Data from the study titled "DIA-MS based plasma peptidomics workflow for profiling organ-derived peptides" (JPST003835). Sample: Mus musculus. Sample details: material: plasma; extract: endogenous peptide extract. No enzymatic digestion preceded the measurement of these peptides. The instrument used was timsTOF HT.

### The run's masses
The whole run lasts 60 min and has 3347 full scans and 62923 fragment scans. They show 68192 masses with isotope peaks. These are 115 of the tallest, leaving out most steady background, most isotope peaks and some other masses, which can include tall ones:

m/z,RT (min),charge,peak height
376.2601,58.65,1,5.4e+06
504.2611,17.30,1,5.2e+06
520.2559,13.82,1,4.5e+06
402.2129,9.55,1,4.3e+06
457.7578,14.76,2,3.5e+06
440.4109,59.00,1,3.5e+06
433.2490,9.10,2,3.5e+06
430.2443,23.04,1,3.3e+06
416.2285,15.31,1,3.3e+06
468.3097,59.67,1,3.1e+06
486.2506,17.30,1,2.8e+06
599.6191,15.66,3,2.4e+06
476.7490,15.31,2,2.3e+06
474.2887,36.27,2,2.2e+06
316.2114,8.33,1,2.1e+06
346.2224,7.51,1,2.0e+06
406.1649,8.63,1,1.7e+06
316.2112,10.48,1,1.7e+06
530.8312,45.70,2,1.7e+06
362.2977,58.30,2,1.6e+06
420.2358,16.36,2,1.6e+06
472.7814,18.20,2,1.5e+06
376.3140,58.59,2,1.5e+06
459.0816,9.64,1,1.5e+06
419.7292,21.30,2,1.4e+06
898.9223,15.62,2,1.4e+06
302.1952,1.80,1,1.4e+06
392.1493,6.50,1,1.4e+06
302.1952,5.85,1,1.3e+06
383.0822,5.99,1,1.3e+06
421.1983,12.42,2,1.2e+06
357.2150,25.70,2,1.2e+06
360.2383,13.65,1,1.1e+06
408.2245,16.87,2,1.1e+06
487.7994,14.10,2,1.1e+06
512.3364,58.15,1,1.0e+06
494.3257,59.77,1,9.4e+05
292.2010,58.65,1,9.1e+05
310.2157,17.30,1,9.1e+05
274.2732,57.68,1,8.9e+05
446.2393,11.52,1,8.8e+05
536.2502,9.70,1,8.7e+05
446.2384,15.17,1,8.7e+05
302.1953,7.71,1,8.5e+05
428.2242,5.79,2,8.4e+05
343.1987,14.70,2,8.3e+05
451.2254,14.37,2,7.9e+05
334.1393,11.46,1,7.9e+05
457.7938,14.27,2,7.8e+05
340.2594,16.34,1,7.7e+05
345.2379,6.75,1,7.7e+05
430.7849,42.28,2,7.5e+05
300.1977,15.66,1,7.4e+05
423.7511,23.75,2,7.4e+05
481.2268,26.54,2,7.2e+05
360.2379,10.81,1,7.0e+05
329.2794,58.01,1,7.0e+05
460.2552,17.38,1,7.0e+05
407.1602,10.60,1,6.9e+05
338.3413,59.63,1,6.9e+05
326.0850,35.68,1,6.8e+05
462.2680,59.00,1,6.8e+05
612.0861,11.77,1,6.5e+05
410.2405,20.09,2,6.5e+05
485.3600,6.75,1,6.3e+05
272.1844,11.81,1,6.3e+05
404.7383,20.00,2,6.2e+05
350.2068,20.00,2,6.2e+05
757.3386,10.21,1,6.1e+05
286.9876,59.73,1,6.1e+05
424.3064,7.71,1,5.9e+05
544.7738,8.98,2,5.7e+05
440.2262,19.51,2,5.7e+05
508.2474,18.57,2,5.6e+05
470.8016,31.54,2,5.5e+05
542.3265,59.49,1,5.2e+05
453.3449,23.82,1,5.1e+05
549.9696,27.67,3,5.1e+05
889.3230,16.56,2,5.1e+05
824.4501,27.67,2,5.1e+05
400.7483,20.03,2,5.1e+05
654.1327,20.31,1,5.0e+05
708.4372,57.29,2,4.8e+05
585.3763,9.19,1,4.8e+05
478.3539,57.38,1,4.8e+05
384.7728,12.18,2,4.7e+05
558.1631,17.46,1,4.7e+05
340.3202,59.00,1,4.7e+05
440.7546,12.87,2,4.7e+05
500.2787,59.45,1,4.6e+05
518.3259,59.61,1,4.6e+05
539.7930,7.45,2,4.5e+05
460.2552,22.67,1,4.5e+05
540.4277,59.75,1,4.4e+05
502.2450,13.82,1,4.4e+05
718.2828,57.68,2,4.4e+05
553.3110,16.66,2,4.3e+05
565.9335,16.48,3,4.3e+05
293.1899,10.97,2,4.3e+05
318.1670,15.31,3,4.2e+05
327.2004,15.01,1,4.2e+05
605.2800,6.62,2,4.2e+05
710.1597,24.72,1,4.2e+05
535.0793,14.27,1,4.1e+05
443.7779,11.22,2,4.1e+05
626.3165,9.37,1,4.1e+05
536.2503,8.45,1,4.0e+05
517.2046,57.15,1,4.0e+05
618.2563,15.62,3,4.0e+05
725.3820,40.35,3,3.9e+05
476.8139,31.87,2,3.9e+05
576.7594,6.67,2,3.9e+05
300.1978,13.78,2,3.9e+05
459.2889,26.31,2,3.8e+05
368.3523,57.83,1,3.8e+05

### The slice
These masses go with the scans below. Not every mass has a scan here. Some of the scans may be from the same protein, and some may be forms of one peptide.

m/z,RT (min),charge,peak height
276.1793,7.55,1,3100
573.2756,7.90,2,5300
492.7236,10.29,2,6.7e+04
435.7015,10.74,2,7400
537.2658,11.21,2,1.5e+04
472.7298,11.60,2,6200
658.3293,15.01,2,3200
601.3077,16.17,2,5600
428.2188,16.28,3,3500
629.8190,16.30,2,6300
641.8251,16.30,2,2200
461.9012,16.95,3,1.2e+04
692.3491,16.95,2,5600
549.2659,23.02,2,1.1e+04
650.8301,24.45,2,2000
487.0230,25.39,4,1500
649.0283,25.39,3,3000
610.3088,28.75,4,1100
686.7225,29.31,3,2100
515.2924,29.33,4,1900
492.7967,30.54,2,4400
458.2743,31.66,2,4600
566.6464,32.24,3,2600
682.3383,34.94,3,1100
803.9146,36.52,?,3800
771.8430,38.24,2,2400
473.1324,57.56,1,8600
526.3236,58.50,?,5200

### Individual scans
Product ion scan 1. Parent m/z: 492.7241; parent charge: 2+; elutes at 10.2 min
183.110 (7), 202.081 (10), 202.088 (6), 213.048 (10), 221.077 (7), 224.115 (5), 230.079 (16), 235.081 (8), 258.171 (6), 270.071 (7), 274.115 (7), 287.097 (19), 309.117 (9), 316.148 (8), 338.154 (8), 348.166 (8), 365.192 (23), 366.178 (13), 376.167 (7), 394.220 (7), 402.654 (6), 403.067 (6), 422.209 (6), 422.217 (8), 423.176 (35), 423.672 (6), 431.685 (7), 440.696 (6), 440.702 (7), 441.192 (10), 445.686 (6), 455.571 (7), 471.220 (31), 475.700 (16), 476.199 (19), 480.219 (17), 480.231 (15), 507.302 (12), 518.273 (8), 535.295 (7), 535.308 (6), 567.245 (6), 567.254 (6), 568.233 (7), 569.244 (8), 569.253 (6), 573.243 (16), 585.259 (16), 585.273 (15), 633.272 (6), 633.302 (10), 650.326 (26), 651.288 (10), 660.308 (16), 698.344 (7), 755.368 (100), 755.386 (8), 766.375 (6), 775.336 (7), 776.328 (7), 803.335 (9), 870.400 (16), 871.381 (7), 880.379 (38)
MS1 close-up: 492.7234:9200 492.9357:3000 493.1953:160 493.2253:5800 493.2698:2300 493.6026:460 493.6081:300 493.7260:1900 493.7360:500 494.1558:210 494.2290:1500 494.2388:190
Call: NDGLNHLDS - 0.99
Protein: Beta-globin (Hbb-bs, A8DUK4)
Explained peaks: 202.081 (a2); 213.048 (b2-NH3); 221.077 (y2); 230.079 (b2); 270.071 (b3-NH3); 287.097 (b3); 316.148 (y3-H2O); 365.192 (int(LNH)); 366.178 (int(HLD)); 422.217 (int(GLNH)); 431.685 (b8-NH3^2); 471.220 (y4); 480.219 (int(NHLD)); 567.254 (y5-H2O); 568.233 (y5-NH3); 585.259 (y5); 633.272 (b6-H2O); 651.288 (b6); 698.344 (y6); 755.368 (y7); 870.400 (y8)

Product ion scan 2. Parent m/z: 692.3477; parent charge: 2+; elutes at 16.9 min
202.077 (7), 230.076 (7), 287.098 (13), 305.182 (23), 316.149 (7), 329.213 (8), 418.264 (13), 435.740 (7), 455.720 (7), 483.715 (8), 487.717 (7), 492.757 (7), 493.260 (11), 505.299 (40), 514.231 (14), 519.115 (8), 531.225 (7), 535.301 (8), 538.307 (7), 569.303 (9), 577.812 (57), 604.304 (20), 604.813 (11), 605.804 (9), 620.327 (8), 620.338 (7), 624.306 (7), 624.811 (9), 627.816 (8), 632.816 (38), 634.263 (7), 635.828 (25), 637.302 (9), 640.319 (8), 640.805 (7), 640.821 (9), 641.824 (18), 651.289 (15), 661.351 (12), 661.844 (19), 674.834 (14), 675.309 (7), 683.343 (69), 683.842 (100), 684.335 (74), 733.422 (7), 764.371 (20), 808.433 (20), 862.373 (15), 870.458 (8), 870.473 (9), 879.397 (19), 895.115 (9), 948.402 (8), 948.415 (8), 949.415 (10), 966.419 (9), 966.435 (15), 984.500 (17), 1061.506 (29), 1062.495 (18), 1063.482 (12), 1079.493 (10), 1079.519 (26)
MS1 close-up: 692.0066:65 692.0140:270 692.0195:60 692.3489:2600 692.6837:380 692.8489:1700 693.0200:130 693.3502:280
Against scan 1, the neutral mass is about 399.25 Da heavier. The peaks in common include that scan's b2, b3 and b6. Shifted by that mass: scan 1's y2 to 620.327 (y6 here), y4 to 870.473 (y8 here), y5 to 984.500 (y9 here).
Call: NDGLNHLDSLKGT - 0.99
Protein: Beta-globin (Hbb-bs, A8DUK4)
Explained peaks: 230.076 (b2); 287.098 (b3); 305.182 (y3); 316.149 (int(LDS)); 418.264 (y4); 435.740 (y8^2); 483.715 (b9^2); 492.757 (y9^2); 505.299 (y5); 514.231 (b5); 569.303 (y11-NH3^2); 577.812 (y11^2); 604.304 (b11^2); 620.327 (y6); 624.306 (b12-NH3^2); 624.811 (b12-NH3^2 13C); 632.816 (b12^2); 634.263 (b6-NH3); 651.289 (b6); 683.343 (precursor-H2O^2); 683.842 (precursor-NH3^2); 733.422 (y7); 764.371 (b7); 862.373 (b8-NH3); 870.473 (y8); 879.397 (b8); 948.415 (b9-H2O); 949.415 (b9-NH3); 966.435 (b9); 984.500 (y9); 1061.506 (b10-H2O); 1062.495 (b10-NH3); 1079.519 (b10)

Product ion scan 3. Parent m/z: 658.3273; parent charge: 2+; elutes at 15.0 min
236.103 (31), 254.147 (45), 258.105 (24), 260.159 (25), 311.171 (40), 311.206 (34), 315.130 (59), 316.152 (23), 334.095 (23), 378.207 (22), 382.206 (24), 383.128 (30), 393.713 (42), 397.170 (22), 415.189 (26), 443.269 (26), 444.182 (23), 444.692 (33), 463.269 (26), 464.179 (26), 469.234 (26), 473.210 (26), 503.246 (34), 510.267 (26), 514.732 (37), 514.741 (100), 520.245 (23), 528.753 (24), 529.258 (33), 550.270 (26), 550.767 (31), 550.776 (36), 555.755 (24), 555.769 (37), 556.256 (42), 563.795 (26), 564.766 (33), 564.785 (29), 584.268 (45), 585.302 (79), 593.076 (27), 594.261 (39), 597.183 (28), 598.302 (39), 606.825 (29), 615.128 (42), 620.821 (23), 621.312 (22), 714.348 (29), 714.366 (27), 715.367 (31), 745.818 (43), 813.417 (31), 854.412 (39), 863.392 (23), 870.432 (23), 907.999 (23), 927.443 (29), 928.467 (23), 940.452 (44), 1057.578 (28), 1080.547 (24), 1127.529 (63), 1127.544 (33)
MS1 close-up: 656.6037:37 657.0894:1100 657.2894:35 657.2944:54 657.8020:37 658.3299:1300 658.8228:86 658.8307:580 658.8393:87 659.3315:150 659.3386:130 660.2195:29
Call: GKVNADEVGGEALG - 0.99
Protein: Beta-globin (Hbb-bs, A8DUK4)
Explained peaks: 260.159 (y3); 315.130 (int(GGEA)); 382.206 (b4-NH3); 503.246 (y6); 520.245 (b11-NH3^2); 528.753 (b11^2); 555.755 (b12-NH3^2); 585.302 (b6); 620.821 (b13^2); 621.312 (y13-NH3^2); 714.348 (b7); 813.417 (b8); 870.432 (b9); 927.443 (b10); 1127.529 (b12)

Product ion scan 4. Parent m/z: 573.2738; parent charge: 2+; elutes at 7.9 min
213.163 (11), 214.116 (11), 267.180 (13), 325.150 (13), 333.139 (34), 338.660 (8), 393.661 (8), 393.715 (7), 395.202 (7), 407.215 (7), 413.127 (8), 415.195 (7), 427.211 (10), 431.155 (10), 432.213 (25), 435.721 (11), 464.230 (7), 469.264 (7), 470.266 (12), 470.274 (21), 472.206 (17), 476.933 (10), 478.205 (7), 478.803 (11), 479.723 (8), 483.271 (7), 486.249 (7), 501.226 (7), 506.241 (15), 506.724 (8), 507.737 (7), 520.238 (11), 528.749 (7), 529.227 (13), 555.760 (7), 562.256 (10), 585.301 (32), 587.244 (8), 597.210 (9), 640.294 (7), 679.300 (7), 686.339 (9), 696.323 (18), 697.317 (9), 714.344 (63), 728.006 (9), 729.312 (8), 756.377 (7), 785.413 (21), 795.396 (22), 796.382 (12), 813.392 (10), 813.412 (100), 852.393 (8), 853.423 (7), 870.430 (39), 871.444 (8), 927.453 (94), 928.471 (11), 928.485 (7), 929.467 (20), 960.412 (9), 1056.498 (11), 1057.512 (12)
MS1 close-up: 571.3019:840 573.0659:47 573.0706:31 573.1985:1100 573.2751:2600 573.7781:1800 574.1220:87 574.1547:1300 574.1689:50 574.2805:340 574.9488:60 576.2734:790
Against scan 3, the neutral mass is about 170.11 Da lighter. The peaks in common include scan 3's b6, b7, b8, b9, b10 and b11^2. Moved by the same mass: scan 3's y6 to 333.139 (y4 here).
Call: GKVNADEVGGEA - 0.98
Protein: Beta-globin (Hbb-bs, A8DUK4)
Explained peaks: 267.180 (b3-H2O); 333.139 (y4); 407.215 (b8^2); 427.211 (b9-NH3^2); 432.213 (y5); 435.721 (b9^2); 464.230 (b10^2); 470.274 (b5); 520.238 (b11-NH3^2); 528.749 (b11^2); 585.301 (b6); 696.323 (b7-H2O); 697.317 (b7-NH3); 714.344 (b7); 729.312 (y8-H2O); 785.413 (a8); 795.396 (b8-H2O); 796.382 (b8-NH3); 813.412 (b8); 870.430 (b9); 927.453 (b10); 960.412 (y10); 1056.498 (b11)

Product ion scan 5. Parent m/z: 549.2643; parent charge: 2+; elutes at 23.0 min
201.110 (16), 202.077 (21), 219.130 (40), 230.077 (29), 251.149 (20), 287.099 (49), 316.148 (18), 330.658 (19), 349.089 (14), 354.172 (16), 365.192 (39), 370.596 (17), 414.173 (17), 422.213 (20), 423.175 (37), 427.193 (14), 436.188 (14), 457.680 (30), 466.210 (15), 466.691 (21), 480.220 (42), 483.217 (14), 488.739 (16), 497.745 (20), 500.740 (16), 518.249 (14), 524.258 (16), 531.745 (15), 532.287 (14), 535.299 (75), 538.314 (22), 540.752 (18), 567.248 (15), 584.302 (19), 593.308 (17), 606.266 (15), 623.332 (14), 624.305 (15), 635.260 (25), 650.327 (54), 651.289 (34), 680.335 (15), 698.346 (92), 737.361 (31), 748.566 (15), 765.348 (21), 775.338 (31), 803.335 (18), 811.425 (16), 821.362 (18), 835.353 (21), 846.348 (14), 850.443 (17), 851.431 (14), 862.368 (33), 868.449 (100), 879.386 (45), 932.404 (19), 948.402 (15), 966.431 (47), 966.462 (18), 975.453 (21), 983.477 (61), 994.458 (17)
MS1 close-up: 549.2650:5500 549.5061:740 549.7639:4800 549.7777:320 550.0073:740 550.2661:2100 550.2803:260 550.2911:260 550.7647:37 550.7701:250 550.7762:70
Against scan 1, the neutral mass is about 113.08 Da heavier. Shared peaks include scan 1's b2, b3 and b6. Shifted by that mass: scan 1's y4 to 584.302 (y5 here), y5 to 698.346 (y6 here), y6 to 811.425 (y7 here), y7 to 868.449 (y8 here), y8 to 983.477 (y9 here).
Call: NDGLNHLDSL - 0.99
Protein: Beta-globin (Hbb-bs, A8DUK4)
Explained peaks: 219.130 (y2); 230.077 (b2); 251.149 (int(HL)); 287.099 (b3); 316.148 (y3-H2O); 365.192 (int(LNH)); 422.213 (int(GLNH)); 480.220 (int(NHLD)); 540.752 (precursor-NH3^2); 584.302 (y5); 651.289 (b6); 680.335 (y6-H2O); 698.346 (y6); 811.425 (y7); 850.443 (y8-H2O); 851.431 (y8-NH3); 862.368 (b8-NH3); 868.449 (y8); 879.386 (b8); 948.402 (b9-H2O); 966.431 (b9); 966.462 (y9-NH3); 983.477 (y9)

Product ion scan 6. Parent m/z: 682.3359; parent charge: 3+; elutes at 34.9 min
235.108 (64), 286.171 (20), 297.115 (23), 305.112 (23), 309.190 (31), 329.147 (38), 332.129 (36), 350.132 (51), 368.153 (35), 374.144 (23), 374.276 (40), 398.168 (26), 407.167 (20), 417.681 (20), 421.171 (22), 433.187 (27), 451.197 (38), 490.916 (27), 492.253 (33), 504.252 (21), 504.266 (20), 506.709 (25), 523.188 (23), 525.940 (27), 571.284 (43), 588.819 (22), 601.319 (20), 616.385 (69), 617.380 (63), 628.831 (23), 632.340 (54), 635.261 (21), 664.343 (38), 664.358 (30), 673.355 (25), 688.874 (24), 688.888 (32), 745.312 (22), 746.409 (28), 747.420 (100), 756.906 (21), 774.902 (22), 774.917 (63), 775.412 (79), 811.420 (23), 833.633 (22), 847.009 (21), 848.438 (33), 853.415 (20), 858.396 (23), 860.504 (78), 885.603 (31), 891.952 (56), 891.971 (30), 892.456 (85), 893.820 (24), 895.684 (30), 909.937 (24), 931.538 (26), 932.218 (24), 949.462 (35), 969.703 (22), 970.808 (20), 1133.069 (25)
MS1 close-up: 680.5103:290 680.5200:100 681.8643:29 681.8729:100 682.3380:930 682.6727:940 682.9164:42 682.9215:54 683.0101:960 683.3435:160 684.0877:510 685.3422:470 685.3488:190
Call: FDSFGDLSSASAIMGNAKVK - 0.99
Protein: Beta-globin (Hbb-bs, A8DUK4)
Explained peaks: 235.108 (a2); 332.129 (b3-H2O); 350.132 (b3); 374.276 (y3); 588.819 (y12^2); 616.385 (y6); 632.340 (y13^2); 688.888 (y14^2); 746.409 (y15^2); 747.420 (y7); 774.902 (y16^2); 848.438 (y17^2); 860.504 (y8); 891.952 (y18^2); 892.456 (y18^2 13C); 931.538 (y9); 949.462 (y19^2)

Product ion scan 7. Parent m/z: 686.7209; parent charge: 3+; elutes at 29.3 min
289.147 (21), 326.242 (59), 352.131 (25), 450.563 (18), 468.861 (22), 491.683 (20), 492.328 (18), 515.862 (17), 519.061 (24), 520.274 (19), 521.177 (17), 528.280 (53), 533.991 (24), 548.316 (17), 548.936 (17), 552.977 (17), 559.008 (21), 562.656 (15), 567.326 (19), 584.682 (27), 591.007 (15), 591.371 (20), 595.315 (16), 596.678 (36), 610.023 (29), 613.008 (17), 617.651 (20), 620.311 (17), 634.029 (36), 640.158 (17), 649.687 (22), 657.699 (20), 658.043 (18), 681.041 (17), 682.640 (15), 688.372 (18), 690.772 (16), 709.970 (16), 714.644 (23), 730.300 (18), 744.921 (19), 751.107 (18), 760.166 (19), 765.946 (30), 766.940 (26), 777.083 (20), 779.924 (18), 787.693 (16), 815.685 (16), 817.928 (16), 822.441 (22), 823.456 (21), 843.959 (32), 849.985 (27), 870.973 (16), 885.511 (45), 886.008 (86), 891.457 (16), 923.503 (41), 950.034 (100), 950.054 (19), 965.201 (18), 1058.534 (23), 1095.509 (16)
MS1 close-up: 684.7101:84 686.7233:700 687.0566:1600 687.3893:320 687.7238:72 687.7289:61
Call: IVIVLGHHLGKDFTPAAQAA - 0.90
Protein: Beta-globin (Hbb-bs, A8DUK4) (or a close relative)
Explained peaks: 289.147 (y3); 326.242 (b3); 528.280 (y6); 595.315 (y12^2); 681.041 (precursor-NH3^3); 765.946 (b14^2); 849.985 (b16^2); 885.511 (b17^2); 886.008 (b17^2 13C); 923.503 (y18^2); 1058.534 (y11-H2O)

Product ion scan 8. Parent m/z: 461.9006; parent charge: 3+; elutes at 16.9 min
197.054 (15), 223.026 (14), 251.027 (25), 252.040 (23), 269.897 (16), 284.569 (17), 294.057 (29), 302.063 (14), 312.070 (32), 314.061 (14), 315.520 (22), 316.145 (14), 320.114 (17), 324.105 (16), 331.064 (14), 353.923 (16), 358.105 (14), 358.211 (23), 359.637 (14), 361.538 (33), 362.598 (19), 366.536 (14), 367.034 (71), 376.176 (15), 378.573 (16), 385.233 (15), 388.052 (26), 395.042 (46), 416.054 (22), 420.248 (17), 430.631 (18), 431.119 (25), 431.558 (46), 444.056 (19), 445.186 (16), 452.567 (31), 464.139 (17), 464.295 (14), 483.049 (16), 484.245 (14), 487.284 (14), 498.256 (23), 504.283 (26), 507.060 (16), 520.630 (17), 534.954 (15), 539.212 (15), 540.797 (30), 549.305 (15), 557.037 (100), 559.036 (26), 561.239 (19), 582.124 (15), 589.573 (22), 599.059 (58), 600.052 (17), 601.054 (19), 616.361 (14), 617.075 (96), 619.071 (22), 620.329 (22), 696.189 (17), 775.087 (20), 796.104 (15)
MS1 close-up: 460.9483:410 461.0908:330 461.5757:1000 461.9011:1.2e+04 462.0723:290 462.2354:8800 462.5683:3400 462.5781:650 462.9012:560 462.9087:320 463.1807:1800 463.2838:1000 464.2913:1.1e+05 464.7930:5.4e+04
Call: NDGLNHLDSLKGT - 0.60
Protein: Beta-globin (Hbb-bs, A8DUK4), if the peptide is right
Explained peaks: 366.536 (y10^3); 484.245 (y9-NH3^2); 487.284 (y5-H2O); 540.797 (y10-NH3^2); 549.305 (y10^2); 620.329 (y6)

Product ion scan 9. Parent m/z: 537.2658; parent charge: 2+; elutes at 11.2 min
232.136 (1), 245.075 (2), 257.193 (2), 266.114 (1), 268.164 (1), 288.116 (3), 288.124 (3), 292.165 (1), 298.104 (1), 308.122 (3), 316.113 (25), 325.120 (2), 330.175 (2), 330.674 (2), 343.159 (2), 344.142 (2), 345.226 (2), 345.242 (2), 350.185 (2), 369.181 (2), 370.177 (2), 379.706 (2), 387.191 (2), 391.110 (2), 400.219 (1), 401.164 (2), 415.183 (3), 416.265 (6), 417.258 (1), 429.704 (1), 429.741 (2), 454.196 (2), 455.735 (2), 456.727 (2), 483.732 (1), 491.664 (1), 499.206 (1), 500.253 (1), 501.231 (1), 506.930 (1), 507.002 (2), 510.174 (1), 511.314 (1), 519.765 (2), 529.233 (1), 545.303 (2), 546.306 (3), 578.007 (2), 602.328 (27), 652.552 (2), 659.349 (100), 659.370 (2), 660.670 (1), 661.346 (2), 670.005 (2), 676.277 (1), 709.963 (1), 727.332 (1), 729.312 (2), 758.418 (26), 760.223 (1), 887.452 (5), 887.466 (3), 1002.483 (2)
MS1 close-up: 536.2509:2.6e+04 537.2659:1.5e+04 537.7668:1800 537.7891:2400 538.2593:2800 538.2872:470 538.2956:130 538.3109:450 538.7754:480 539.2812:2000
Call: ADEVGGEALGR - 0.99
Protein: Beta-globin (Hbb-bs, A8DUK4)
Explained peaks: 232.136 (y2); 245.075 (int(DE)); 288.116 (a3); 298.104 (b3-H2O); 316.113 (b3); 330.175 (y7^2); 343.159 (int(EVGG)); 345.226 (y3); 379.706 (y8^2); 387.191 (a4); 401.164 (int(DEVG)); 415.183 (b4); 416.265 (y4); 454.196 (b5-H2O); 501.231 (a6); 529.233 (b6); 545.303 (y5); 602.328 (y6); 659.349 (y7); 729.312 (b8); 758.418 (y8); 887.452 (y9); 1002.483 (y10)

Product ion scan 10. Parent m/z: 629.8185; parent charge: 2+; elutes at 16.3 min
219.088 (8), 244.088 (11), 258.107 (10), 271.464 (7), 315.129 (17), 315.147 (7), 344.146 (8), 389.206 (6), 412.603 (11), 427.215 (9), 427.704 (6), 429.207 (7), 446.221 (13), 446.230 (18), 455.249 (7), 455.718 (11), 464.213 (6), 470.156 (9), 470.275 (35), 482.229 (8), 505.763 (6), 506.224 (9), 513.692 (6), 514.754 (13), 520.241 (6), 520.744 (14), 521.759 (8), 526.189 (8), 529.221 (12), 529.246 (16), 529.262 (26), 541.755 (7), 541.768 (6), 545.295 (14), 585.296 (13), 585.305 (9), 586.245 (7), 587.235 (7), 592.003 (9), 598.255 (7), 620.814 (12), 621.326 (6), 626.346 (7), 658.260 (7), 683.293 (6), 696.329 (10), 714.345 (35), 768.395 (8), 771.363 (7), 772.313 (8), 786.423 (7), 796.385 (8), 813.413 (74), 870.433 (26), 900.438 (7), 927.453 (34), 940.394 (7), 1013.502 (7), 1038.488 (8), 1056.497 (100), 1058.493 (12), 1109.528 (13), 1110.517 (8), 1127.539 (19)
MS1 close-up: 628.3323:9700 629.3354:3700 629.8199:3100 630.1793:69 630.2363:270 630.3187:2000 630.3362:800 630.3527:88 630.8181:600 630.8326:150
Compared with scan 3, the neutral mass is about 57.02 Da lighter. Shared peaks include scan 3's b6, b7, b8, b9, b10 and b12. Shifted by that mass: scan 3's y6 to 446.221 (y5 here).
Call: GKVNADEVGGEAL - 0.99
Protein: Beta-globin (Hbb-bs, A8DUK4)
Explained peaks: 315.129 (int(GGEA)); 344.146 (int(DEV)); 389.206 (y4); 446.221 (y5); 455.718 (b10-NH3^2); 470.275 (b5); 520.241 (b11-NH3^2); 545.295 (y6); 585.296 (b6); 620.814 (precursor-H2O^2); 696.329 (b7-H2O); 714.345 (b7); 771.363 (y8-H2O); 796.385 (b8-NH3); 813.413 (b8); 870.433 (b9); 927.453 (b10); 1038.488 (b11-H2O); 1056.497 (b11); 1109.528 (b12-H2O); 1110.517 (b12-NH3); 1127.539 (b12)

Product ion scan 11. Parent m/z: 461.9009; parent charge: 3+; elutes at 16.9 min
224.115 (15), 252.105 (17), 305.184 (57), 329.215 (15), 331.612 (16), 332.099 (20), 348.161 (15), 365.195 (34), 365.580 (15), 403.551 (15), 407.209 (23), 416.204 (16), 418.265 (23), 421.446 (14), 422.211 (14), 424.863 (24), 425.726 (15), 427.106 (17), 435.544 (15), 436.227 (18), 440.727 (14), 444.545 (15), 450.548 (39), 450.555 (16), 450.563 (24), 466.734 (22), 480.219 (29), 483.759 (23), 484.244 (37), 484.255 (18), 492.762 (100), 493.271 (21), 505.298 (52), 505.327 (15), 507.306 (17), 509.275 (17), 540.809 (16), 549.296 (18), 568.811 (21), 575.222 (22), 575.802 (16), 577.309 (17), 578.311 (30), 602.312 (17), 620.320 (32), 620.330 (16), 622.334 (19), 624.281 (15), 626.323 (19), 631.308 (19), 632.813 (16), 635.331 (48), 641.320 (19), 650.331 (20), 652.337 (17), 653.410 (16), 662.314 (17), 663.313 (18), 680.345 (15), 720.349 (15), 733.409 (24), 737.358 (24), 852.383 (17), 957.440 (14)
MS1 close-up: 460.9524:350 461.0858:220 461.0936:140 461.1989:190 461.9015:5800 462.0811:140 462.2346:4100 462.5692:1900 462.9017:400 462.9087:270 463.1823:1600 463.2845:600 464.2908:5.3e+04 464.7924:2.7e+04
The same neutral mass as scan 2, in a different charge state and at about the same time. Shared peaks include scan 2's b12^2, y3, y4, y5, y6, y7 and y9^2.
Call: NDGLNHLDSLKGT - 0.99
Protein: Beta-globin (Hbb-bs, A8DUK4)
Explained peaks: 305.184 (y3); 329.215 (int(SLK)); 365.195 (int(LNH)); 418.265 (y4); 480.219 (int(NHLD)); 483.759 (y9-H2O^2); 484.244 (y9-NH3^2); 492.762 (y9^2); 505.298 (y5); 549.296 (y10^2); 568.811 (y11-H2O^2); 602.312 (y6-H2O); 620.320 (y6); 626.323 (y12-H2O^2); 632.813 (b12^2); 635.331 (y12^2); 733.409 (y7)

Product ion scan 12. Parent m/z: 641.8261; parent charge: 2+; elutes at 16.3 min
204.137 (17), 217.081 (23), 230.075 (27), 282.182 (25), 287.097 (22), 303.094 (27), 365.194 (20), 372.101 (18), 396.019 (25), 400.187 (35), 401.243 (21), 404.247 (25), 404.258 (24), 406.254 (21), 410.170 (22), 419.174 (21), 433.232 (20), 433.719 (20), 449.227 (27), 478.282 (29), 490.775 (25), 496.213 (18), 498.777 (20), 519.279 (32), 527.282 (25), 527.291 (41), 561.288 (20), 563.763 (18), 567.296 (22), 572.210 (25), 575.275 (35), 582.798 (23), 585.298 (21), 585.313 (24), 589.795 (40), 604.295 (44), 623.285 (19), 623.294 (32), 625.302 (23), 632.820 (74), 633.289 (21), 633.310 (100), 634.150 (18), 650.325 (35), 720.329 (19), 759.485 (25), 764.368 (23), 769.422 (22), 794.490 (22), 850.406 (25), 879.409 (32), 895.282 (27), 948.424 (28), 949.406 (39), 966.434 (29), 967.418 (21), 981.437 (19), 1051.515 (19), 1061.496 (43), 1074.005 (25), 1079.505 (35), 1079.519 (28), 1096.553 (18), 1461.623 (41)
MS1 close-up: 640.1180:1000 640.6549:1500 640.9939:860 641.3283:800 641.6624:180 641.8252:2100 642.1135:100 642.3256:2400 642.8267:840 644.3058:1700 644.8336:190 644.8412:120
Against scan 2, this peptide measures about 101.04 Da lighter. The peaks in common include that scan's b2, b3, b7, b8, b9, b10 and b11^2. Shifted by that mass, divided by the ion's charge: that scan's y3 to 204.137 (y2 here), y5 to 404.247 (y4 here), y6 to 519.279 (y5 here), y8 to 769.422 (y7 here), y11^2 to 527.291 (y10^2 here).
Call: NDGLNHLDSLKG - 0.99
Protein: Beta-globin (Hbb-bs, A8DUK4)
Explained peaks: 204.137 (y2); 230.075 (b2); 287.097 (b3); 365.194 (int(LNH)); 400.187 (b4); 404.247 (y4); 433.232 (y8-H2O^2); 433.719 (y8-NH3^2); 496.213 (b5-H2O); 498.777 (y9^2); 519.279 (y5); 527.291 (y10^2); 604.295 (b11^2); 632.820 (precursor-H2O^2); 633.310 (precursor-NH3^2); 764.368 (b7); 769.422 (y7); 879.409 (b8); 948.424 (b9-H2O); 949.406 (b9-NH3); 966.434 (b9); 1051.515 (a10); 1061.496 (b10-H2O); 1079.505 (b10)

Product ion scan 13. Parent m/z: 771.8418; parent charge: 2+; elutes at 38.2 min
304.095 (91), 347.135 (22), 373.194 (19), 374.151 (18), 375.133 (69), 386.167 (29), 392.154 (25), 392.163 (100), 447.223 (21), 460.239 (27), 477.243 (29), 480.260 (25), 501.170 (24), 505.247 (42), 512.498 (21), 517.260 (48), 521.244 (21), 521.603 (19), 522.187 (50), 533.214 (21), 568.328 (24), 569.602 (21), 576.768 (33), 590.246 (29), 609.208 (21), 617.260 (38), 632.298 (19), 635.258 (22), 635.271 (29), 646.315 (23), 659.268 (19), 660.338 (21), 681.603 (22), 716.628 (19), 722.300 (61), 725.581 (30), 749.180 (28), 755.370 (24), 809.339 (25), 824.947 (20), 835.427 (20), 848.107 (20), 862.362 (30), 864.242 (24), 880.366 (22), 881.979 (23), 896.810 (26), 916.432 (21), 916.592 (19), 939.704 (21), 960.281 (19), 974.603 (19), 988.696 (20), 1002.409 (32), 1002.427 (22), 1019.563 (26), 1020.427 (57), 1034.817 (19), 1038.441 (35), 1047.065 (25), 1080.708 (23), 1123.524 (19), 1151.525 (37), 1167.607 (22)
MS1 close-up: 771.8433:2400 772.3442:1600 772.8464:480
Call: DSFGDLSSASAIMGNA - 0.90
Protein: Beta-globin (Hbb-bs, A8DUK4)
Explained peaks: 373.194 (int(AIMG)); 374.151 (y4-H2O); 375.133 (y4-NH3); 392.163 (y4); 505.247 (y5); 522.187 (b5); 617.260 (b6-H2O); 635.271 (b6); 722.300 (b7); 809.339 (b8); 862.362 (b9-H2O); 880.366 (b9); 1020.427 (b11-H2O); 1038.441 (b11); 1151.525 (b12)

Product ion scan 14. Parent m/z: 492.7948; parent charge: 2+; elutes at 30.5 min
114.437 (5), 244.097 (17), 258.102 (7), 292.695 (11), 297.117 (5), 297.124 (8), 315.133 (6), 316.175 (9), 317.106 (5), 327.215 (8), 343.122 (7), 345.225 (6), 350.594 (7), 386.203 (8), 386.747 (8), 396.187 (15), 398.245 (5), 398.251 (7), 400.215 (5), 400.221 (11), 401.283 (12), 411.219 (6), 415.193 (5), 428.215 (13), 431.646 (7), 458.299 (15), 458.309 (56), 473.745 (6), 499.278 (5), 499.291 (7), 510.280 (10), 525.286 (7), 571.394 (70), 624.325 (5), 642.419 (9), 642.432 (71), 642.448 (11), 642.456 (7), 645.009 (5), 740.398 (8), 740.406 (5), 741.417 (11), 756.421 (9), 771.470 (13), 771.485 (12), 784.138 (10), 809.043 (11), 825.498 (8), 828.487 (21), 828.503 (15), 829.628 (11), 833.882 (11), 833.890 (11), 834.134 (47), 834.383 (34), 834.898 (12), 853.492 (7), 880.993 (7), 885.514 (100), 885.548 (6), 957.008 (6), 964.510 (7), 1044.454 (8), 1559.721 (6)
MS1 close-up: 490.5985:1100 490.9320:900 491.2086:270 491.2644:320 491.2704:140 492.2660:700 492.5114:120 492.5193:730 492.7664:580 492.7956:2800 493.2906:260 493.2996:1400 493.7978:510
Call: VGGEALGRLL - 0.99
Protein: Beta-globin (Hbb-bs, A8DUK4) (or a close relative)
Explained peaks: 327.215 (int(LGR)); 396.187 (b5-H2O); 398.251 (int(ALGR)); 401.283 (y3); 458.309 (y4); 571.394 (y5); 642.432 (y6); 740.406 (b8); 771.470 (y7); 825.498 (a9); 828.487 (y8); 853.492 (b9); 885.514 (y9)

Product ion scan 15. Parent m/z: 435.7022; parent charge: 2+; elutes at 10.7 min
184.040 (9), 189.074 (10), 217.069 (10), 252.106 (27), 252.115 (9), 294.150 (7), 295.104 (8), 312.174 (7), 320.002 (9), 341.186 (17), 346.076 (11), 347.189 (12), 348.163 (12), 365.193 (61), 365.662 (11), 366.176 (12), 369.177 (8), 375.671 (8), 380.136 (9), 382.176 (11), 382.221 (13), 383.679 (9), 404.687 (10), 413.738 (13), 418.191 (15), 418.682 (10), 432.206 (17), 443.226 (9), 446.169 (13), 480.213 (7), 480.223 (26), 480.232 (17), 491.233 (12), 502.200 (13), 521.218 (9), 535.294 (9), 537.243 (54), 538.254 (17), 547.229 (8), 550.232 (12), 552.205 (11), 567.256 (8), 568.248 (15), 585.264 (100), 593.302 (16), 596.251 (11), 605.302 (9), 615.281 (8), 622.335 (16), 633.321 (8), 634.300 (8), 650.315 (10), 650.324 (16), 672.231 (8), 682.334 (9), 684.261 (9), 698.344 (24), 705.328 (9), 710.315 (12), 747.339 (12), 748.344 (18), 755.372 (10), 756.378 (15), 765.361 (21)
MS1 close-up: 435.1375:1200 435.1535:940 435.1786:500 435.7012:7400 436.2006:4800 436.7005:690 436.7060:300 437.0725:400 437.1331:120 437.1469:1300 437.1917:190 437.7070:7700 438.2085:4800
Against scan 1, the neutral mass is about 114.04 Da lighter. Shared peaks include scan 1's y5, y6 and y7. Moved by the same mass: scan 1's b6 to 537.243 (b5 here).
Call: DGLNHLDS - 0.99
Protein: Beta-globin (Hbb-bs, A8DUK4)
Explained peaks: 365.193 (int(LNH)); 366.176 (int(HLD)); 369.177 (y7-H2O^2); 382.176 (b4-H2O); 480.223 (int(NHLD)); 537.243 (b5); 567.256 (y5-H2O); 585.264 (y5); 622.335 (a6); 650.324 (b6); 698.344 (y6); 747.339 (b7-H2O); 755.372 (y7); 765.361 (b7)

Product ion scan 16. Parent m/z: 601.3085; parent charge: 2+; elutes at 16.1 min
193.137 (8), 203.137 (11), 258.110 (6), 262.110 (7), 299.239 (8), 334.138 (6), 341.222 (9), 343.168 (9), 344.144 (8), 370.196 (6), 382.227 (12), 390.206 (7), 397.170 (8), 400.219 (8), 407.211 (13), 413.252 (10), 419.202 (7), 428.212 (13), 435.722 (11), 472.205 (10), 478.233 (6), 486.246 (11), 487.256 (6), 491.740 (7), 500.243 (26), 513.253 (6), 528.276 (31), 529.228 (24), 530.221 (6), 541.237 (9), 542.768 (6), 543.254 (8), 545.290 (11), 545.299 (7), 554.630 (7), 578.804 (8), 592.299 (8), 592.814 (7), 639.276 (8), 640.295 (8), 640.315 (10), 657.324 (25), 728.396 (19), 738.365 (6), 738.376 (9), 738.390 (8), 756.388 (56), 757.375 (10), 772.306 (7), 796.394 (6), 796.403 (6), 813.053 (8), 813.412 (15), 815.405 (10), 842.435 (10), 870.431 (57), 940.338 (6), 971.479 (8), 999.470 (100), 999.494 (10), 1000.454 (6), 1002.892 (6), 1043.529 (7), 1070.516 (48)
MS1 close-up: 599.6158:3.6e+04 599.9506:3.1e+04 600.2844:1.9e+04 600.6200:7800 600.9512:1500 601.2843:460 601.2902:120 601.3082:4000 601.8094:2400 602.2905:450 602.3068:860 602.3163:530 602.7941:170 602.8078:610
Against scan 10, this peptide measures about 57.02 Da lighter. Recurring here: that scan's y6. Shifted by that mass: that scan's b5 to 413.252 (b4 here), b6 to 528.276 (b5 here), b7 to 657.324 (b6 here), b8 to 756.388 (b7 here), b9 to 813.412 (b8 here).
Call: KVNADEVGGEAL - 0.99
Protein: Beta-globin (Hbb-bs, A8DUK4)
Explained peaks: 203.137 (y2); 258.110 (int(GEA)); 344.144 (int(DEV)); 407.211 (b8^2); 413.252 (b4); 428.212 (y5-H2O); 435.722 (b9^2); 500.243 (b10^2); 528.276 (b5); 545.290 (y6); 592.299 (precursor-H2O^2); 640.295 (b6-NH3); 657.324 (b6); 728.396 (a7); 738.376 (b7-H2O); 756.388 (b7); 796.394 (b8-NH3); 813.412 (b8); 842.435 (a9); 870.431 (b9); 971.479 (a10); 999.470 (b10); 1070.516 (b11)

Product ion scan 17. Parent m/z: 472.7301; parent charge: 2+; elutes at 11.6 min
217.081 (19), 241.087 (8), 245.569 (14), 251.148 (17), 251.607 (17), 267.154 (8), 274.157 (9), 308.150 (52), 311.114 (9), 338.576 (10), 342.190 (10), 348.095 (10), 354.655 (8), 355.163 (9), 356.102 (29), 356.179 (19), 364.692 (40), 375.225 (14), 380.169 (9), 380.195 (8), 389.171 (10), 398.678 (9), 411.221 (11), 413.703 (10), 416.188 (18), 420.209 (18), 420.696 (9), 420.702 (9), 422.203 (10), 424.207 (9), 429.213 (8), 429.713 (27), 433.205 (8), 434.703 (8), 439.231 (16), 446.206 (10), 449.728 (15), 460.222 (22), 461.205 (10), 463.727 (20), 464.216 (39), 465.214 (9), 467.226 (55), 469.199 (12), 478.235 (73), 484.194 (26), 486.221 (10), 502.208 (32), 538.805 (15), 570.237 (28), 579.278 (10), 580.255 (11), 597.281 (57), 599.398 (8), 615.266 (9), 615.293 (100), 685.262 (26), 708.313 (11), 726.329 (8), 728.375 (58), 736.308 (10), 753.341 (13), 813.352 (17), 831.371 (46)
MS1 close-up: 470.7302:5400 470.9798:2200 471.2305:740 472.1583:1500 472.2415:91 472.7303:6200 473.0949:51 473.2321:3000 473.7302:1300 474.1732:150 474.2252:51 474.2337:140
Call: SELHCDKL - 0.99
Protein: Beta-globin (Hbb-bs, A8DUK4) (or a close relative)
Explained peaks: 217.081 (b2); 308.150 (y5^2); 356.102 (int(HCD)); 356.179 (y6-NH3^2); 364.692 (y6^2); 375.225 (y3); 380.195 (int(ELH)); 420.209 (y7-H2O^2); 420.702 (y7-NH3^2); 429.213 (y7^2); 439.231 (a4); 460.222 (y4-H2O); 461.205 (y4-NH3); 463.727 (precursor-H2O^2); 464.216 (precursor-NH3^2); 467.226 (b4); 478.235 (y4); 570.237 (b5); 597.281 (y5-H2O); 615.293 (y5); 685.262 (b6); 728.375 (y6); 813.352 (b7)

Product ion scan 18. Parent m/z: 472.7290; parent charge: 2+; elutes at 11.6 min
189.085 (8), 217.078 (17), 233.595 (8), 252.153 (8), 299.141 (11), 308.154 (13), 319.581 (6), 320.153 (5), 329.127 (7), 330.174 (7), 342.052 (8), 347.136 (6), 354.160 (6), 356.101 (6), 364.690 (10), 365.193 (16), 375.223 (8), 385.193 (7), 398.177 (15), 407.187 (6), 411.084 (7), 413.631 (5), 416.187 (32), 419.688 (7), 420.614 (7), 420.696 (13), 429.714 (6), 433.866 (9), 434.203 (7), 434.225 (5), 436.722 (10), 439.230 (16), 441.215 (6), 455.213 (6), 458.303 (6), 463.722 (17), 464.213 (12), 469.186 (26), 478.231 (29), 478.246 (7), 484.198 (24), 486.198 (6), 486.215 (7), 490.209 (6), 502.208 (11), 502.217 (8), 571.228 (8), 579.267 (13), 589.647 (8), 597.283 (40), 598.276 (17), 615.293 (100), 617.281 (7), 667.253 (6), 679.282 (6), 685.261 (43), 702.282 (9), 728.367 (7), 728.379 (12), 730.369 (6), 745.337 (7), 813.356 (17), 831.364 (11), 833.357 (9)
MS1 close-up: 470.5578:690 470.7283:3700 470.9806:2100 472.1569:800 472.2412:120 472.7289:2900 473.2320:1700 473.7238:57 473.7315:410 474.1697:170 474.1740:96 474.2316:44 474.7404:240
Same precursor as scan 17 and at about the same time. Recurring here: scan 17's b6, b7, y3, y4, y5, y5^2, y6 and y6^2.
Call: SELHCDKL - 0.99
Protein: Beta-globin (Hbb-bs, A8DUK4) (or a close relative)
Explained peaks: 189.085 (a2); 217.078 (b2); 299.141 (y5-H2O^2); 308.154 (y5^2); 347.136 (int(CDK)); 354.160 (int(LHC)); 356.101 (int(HCD)); 364.690 (y6^2); 375.223 (y3); 398.177 (b7-H2O^2); 407.187 (b7^2); 420.696 (y7-NH3^2); 463.722 (precursor-H2O^2); 464.213 (precursor-NH3^2); 469.186 (int(LHCD)); 478.231 (y4); 484.198 (int(HCDK)); 597.283 (y5-H2O); 598.276 (y5-NH3); 615.293 (y5); 667.253 (b6-H2O); 685.261 (b6); 728.379 (y6); 813.356 (b7)

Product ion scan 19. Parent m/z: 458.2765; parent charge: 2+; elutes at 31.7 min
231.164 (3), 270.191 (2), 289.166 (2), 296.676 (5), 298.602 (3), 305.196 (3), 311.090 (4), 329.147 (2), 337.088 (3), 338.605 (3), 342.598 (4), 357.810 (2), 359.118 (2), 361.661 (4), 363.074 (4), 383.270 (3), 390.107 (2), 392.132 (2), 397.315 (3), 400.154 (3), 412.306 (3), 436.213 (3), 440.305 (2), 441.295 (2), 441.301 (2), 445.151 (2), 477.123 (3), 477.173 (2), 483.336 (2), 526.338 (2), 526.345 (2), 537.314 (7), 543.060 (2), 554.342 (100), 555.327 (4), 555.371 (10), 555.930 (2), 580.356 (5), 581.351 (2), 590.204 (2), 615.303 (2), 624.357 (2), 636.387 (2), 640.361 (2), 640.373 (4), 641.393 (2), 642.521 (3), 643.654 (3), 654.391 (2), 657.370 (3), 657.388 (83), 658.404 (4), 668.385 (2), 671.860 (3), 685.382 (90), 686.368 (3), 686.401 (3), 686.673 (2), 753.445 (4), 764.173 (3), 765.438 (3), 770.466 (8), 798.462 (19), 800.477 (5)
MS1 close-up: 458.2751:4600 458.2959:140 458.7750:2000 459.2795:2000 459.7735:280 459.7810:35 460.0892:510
Call: RLLGNMIV - 0.85
Protein: Beta-globin (Hbb-bs, A8DUK4)
Explained peaks: 270.191 (b2); 383.270 (b3); 412.306 (a4); 440.305 (b4); 526.345 (a5); 537.314 (b5-NH3); 554.342 (b5); 657.388 (a6); 685.382 (b6); 770.466 (a7); 798.462 (b7)

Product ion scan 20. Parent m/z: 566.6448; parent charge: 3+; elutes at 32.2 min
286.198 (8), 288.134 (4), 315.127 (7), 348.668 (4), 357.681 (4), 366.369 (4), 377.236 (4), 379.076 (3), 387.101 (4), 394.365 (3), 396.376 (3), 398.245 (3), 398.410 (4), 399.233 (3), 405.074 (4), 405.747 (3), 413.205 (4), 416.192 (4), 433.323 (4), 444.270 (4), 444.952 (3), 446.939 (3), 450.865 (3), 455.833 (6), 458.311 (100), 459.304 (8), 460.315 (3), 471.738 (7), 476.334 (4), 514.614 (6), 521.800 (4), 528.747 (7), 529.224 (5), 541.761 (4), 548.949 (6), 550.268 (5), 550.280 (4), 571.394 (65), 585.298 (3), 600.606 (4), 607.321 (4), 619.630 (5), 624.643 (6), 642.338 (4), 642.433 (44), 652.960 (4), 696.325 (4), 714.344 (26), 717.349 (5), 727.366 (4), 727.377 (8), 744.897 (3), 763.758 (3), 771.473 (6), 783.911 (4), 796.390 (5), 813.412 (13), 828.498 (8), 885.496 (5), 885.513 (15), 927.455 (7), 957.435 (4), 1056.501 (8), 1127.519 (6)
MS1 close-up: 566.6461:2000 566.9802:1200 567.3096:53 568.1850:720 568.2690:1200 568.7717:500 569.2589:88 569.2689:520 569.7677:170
Relative to scan 3, this peptide measures about 382.27 Da heavier. The peaks in common include that scan's b6, b7, b8, b10, b11^2 and b12. Moved by the same mass: that scan's y3 to 642.433 (y6 here), y6 to 885.513 (y9 here).
Call: GKVNADEVGGEALGRLL - 0.99
Protein: Beta-globin (Hbb-bs, A8DUK4)
Explained peaks: 286.198 (y5^2); 348.668 (b7-H2O^2); 357.681 (b7^2); 377.236 (y7-H2O^2); 399.233 (b4); 405.747 (y8-H2O^2); 458.311 (y4); 528.747 (b11^2); 571.394 (y5); 585.298 (b6); 642.433 (y6); 696.325 (b7-H2O); 714.344 (b7); 727.377 (b15^2); 771.473 (y7); 783.911 (b16^2); 796.390 (b8-NH3); 813.412 (b8); 828.498 (y8); 885.513 (y9); 927.455 (b10); 1056.501 (b11); 1127.519 (b12)

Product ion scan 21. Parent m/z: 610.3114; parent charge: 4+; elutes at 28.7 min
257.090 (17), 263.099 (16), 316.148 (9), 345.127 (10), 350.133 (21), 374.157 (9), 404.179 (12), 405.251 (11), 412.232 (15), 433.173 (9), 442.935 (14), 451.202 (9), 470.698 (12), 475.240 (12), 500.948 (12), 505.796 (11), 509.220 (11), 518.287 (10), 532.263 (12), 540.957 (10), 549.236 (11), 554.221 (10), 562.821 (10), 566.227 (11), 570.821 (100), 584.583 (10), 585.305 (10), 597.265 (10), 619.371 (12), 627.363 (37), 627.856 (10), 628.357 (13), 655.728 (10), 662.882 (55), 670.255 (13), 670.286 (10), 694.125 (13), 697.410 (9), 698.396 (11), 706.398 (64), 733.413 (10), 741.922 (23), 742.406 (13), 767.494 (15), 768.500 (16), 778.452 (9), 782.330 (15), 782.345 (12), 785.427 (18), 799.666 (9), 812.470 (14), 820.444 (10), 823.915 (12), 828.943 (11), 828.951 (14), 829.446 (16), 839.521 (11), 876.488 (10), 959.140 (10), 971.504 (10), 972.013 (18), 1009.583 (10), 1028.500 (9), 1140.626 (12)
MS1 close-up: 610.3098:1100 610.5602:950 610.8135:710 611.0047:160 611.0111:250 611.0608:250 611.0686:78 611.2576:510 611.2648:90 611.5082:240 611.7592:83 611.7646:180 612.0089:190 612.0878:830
Compared with scan 6, the neutral mass is about 393.23 Da heavier. The peaks in common include scan 6's b3. Shifted by that mass, divided by the ion's charge: scan 6's y3 to 767.494 (y7 here), y7 to 1140.626 (y11 here), y12^2 to 785.427 (y16^2 here), y13^2 to 828.943 (y17^2 here), y16^2 to 971.504 (y20^2 here).
Call: FDSFGDLSSASAIMGNAKVKAHGK - 0.99
Protein: Beta-globin (Hbb-bs, A8DUK4)
Explained peaks: 263.099 (b2); 316.148 (int(DLS)); 350.133 (b3); 412.232 (y4); 554.221 (b5); 570.821 (y11^2); 627.363 (y12^2); 662.882 (y13^2); 706.398 (y14^2); 733.413 (y15-NH3^2); 741.922 (y15^2); 767.494 (y7); 782.330 (b7); 785.427 (y16^2); 820.444 (y17-NH3^2); 828.943 (y17^2); 829.446 (y17^2 13C); 876.488 (y18-H2O^2); 971.504 (y20^2); 972.013 (y20^2 13C); 1009.583 (y10); 1140.626 (y11)

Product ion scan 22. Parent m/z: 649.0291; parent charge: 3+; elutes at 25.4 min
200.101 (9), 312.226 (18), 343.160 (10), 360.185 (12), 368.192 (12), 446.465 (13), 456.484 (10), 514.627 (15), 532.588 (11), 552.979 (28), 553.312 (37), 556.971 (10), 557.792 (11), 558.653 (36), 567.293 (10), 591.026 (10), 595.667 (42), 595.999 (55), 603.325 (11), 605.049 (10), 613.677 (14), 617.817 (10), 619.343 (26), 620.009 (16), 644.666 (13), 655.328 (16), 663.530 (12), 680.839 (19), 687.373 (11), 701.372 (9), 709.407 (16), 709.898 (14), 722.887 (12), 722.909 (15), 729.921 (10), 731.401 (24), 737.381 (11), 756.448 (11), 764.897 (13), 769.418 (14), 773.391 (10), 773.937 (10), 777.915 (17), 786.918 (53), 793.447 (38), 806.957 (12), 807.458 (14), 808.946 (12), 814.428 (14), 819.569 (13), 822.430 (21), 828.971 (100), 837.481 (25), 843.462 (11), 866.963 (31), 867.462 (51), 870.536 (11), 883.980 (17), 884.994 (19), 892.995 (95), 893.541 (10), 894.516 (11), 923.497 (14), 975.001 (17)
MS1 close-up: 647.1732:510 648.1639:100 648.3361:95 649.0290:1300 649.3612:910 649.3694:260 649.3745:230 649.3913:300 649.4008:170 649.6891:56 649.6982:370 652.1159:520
Relative to scan 7, this peptide measures about 113.08 Da lighter. The peaks in common include scan 7's y18^2. Moved by the same mass, divided by the ion's charge: scan 7's b14^2 to 709.407 (b13^2 here), b16^2 to 793.447 (b15^2 here), b17^2 to 828.971 (b16^2 here).
Call: VIVLGHHLGKDFTPAAQAA - 0.90
Protein: Beta-globin (Hbb-bs, A8DUK4) (or a close relative)
Explained peaks: 312.226 (b3); 343.160 (y4-NH3); 360.185 (y4); 368.192 (int(PAAQ)); 655.328 (y13-NH3^2); 709.407 (b13^2); 756.448 (b7); 793.447 (b15^2); 828.971 (b16^2); 866.963 (y17^2); 867.462 (y17^2 13C); 883.980 (b17-H2O^2); 892.995 (b17^2); 923.497 (y18^2)

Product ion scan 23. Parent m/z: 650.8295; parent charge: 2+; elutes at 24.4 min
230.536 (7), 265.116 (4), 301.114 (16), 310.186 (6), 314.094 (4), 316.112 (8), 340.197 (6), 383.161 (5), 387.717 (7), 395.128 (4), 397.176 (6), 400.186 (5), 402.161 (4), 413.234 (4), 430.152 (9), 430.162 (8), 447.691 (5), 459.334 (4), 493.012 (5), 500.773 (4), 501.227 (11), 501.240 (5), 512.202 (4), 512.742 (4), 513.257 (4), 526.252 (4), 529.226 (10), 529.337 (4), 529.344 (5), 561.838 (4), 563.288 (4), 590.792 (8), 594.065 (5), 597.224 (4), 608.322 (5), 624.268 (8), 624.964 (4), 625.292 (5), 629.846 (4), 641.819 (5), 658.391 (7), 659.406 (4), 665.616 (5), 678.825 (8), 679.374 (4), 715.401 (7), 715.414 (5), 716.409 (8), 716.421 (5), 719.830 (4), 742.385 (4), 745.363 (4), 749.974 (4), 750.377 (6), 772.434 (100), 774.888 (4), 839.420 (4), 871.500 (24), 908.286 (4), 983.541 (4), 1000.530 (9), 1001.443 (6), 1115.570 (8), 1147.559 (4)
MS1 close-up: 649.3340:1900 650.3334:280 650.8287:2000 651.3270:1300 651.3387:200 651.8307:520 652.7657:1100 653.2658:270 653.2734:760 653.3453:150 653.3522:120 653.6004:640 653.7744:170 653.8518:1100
Call: NADEVGGEALGRL - 0.99
Protein: Beta-globin (Hbb-bs, A8DUK4)
Explained peaks: 301.114 (b3); 316.112 (int(ADE)); 402.161 (a4); 430.152 (b4); 500.773 (y10^2); 501.227 (a5); 512.202 (b5-NH3); 529.226 (b5); 529.344 (y5); 641.819 (precursor-H2O^2); 658.391 (y6); 715.414 (y7); 772.434 (y8); 871.500 (y9); 1000.530 (y10); 1115.570 (y11)

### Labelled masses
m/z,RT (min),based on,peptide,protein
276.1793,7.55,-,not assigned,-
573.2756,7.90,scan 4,GKVNADEVGGEA,Hbb-bs
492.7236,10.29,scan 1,NDGLNHLDS,Hbb-bs
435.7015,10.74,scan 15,DGLNHLDS,Hbb-bs
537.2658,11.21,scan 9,ADEVGGEALGR,Hbb-bs
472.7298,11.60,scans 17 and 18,SELHCDKL,Hbb-bs (or a close relative)
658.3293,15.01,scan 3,GKVNADEVGGEALG,Hbb-bs
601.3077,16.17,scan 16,KVNADEVGGEAL,Hbb-bs
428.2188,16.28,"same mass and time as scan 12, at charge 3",NDGLNHLDSLKG,Hbb-bs
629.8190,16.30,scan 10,GKVNADEVGGEAL,Hbb-bs
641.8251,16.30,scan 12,NDGLNHLDSLKG,Hbb-bs
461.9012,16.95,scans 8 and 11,NDGLNHLDSLKGT,Hbb-bs
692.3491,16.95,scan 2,NDGLNHLDSLKGT,Hbb-bs
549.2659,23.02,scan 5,NDGLNHLDSL,Hbb-bs
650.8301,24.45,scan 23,NADEVGGEALGRL,Hbb-bs
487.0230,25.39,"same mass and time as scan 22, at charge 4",VIVLGHHLGKDFTPAAQAA,Hbb-bs (or a close relative)
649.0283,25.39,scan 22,VIVLGHHLGKDFTPAAQAA,Hbb-bs (or a close relative)
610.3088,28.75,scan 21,FDSFGDLSSASAIMGNAKVKAHGK,Hbb-bs
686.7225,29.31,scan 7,IVIVLGHHLGKDFTPAAQAA,Hbb-bs (or a close relative)
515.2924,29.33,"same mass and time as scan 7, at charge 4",IVIVLGHHLGKDFTPAAQAA,Hbb-bs (or a close relative)
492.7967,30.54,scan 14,VGGEALGRLL,Hbb-bs (or a close relative)
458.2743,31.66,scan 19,RLLGNMIV,Hbb-bs
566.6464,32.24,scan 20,GKVNADEVGGEALGRLL,Hbb-bs
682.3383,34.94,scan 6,FDSFGDLSSASAIMGNAKVK,Hbb-bs
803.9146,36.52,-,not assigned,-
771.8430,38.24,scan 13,DSFGDLSSASAIMGNA,Hbb-bs
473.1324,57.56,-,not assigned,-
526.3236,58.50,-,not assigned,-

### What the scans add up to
- Scans 1, 2, 3, 4, 5, 6, 7, 9, 10, 11, 12, 13, 14, 15, 16, 17, 18, 19, 20, 21, 22 and 23: 20 peptides of Beta-globin (Hbb-bs, A8DUK4). These scans cover residues 17-33, 43-66, 73-85, 90-97 and 105-130 of its 147 residues. 4 of the peptides could also come from a close relative. Scan 8 may belong here too.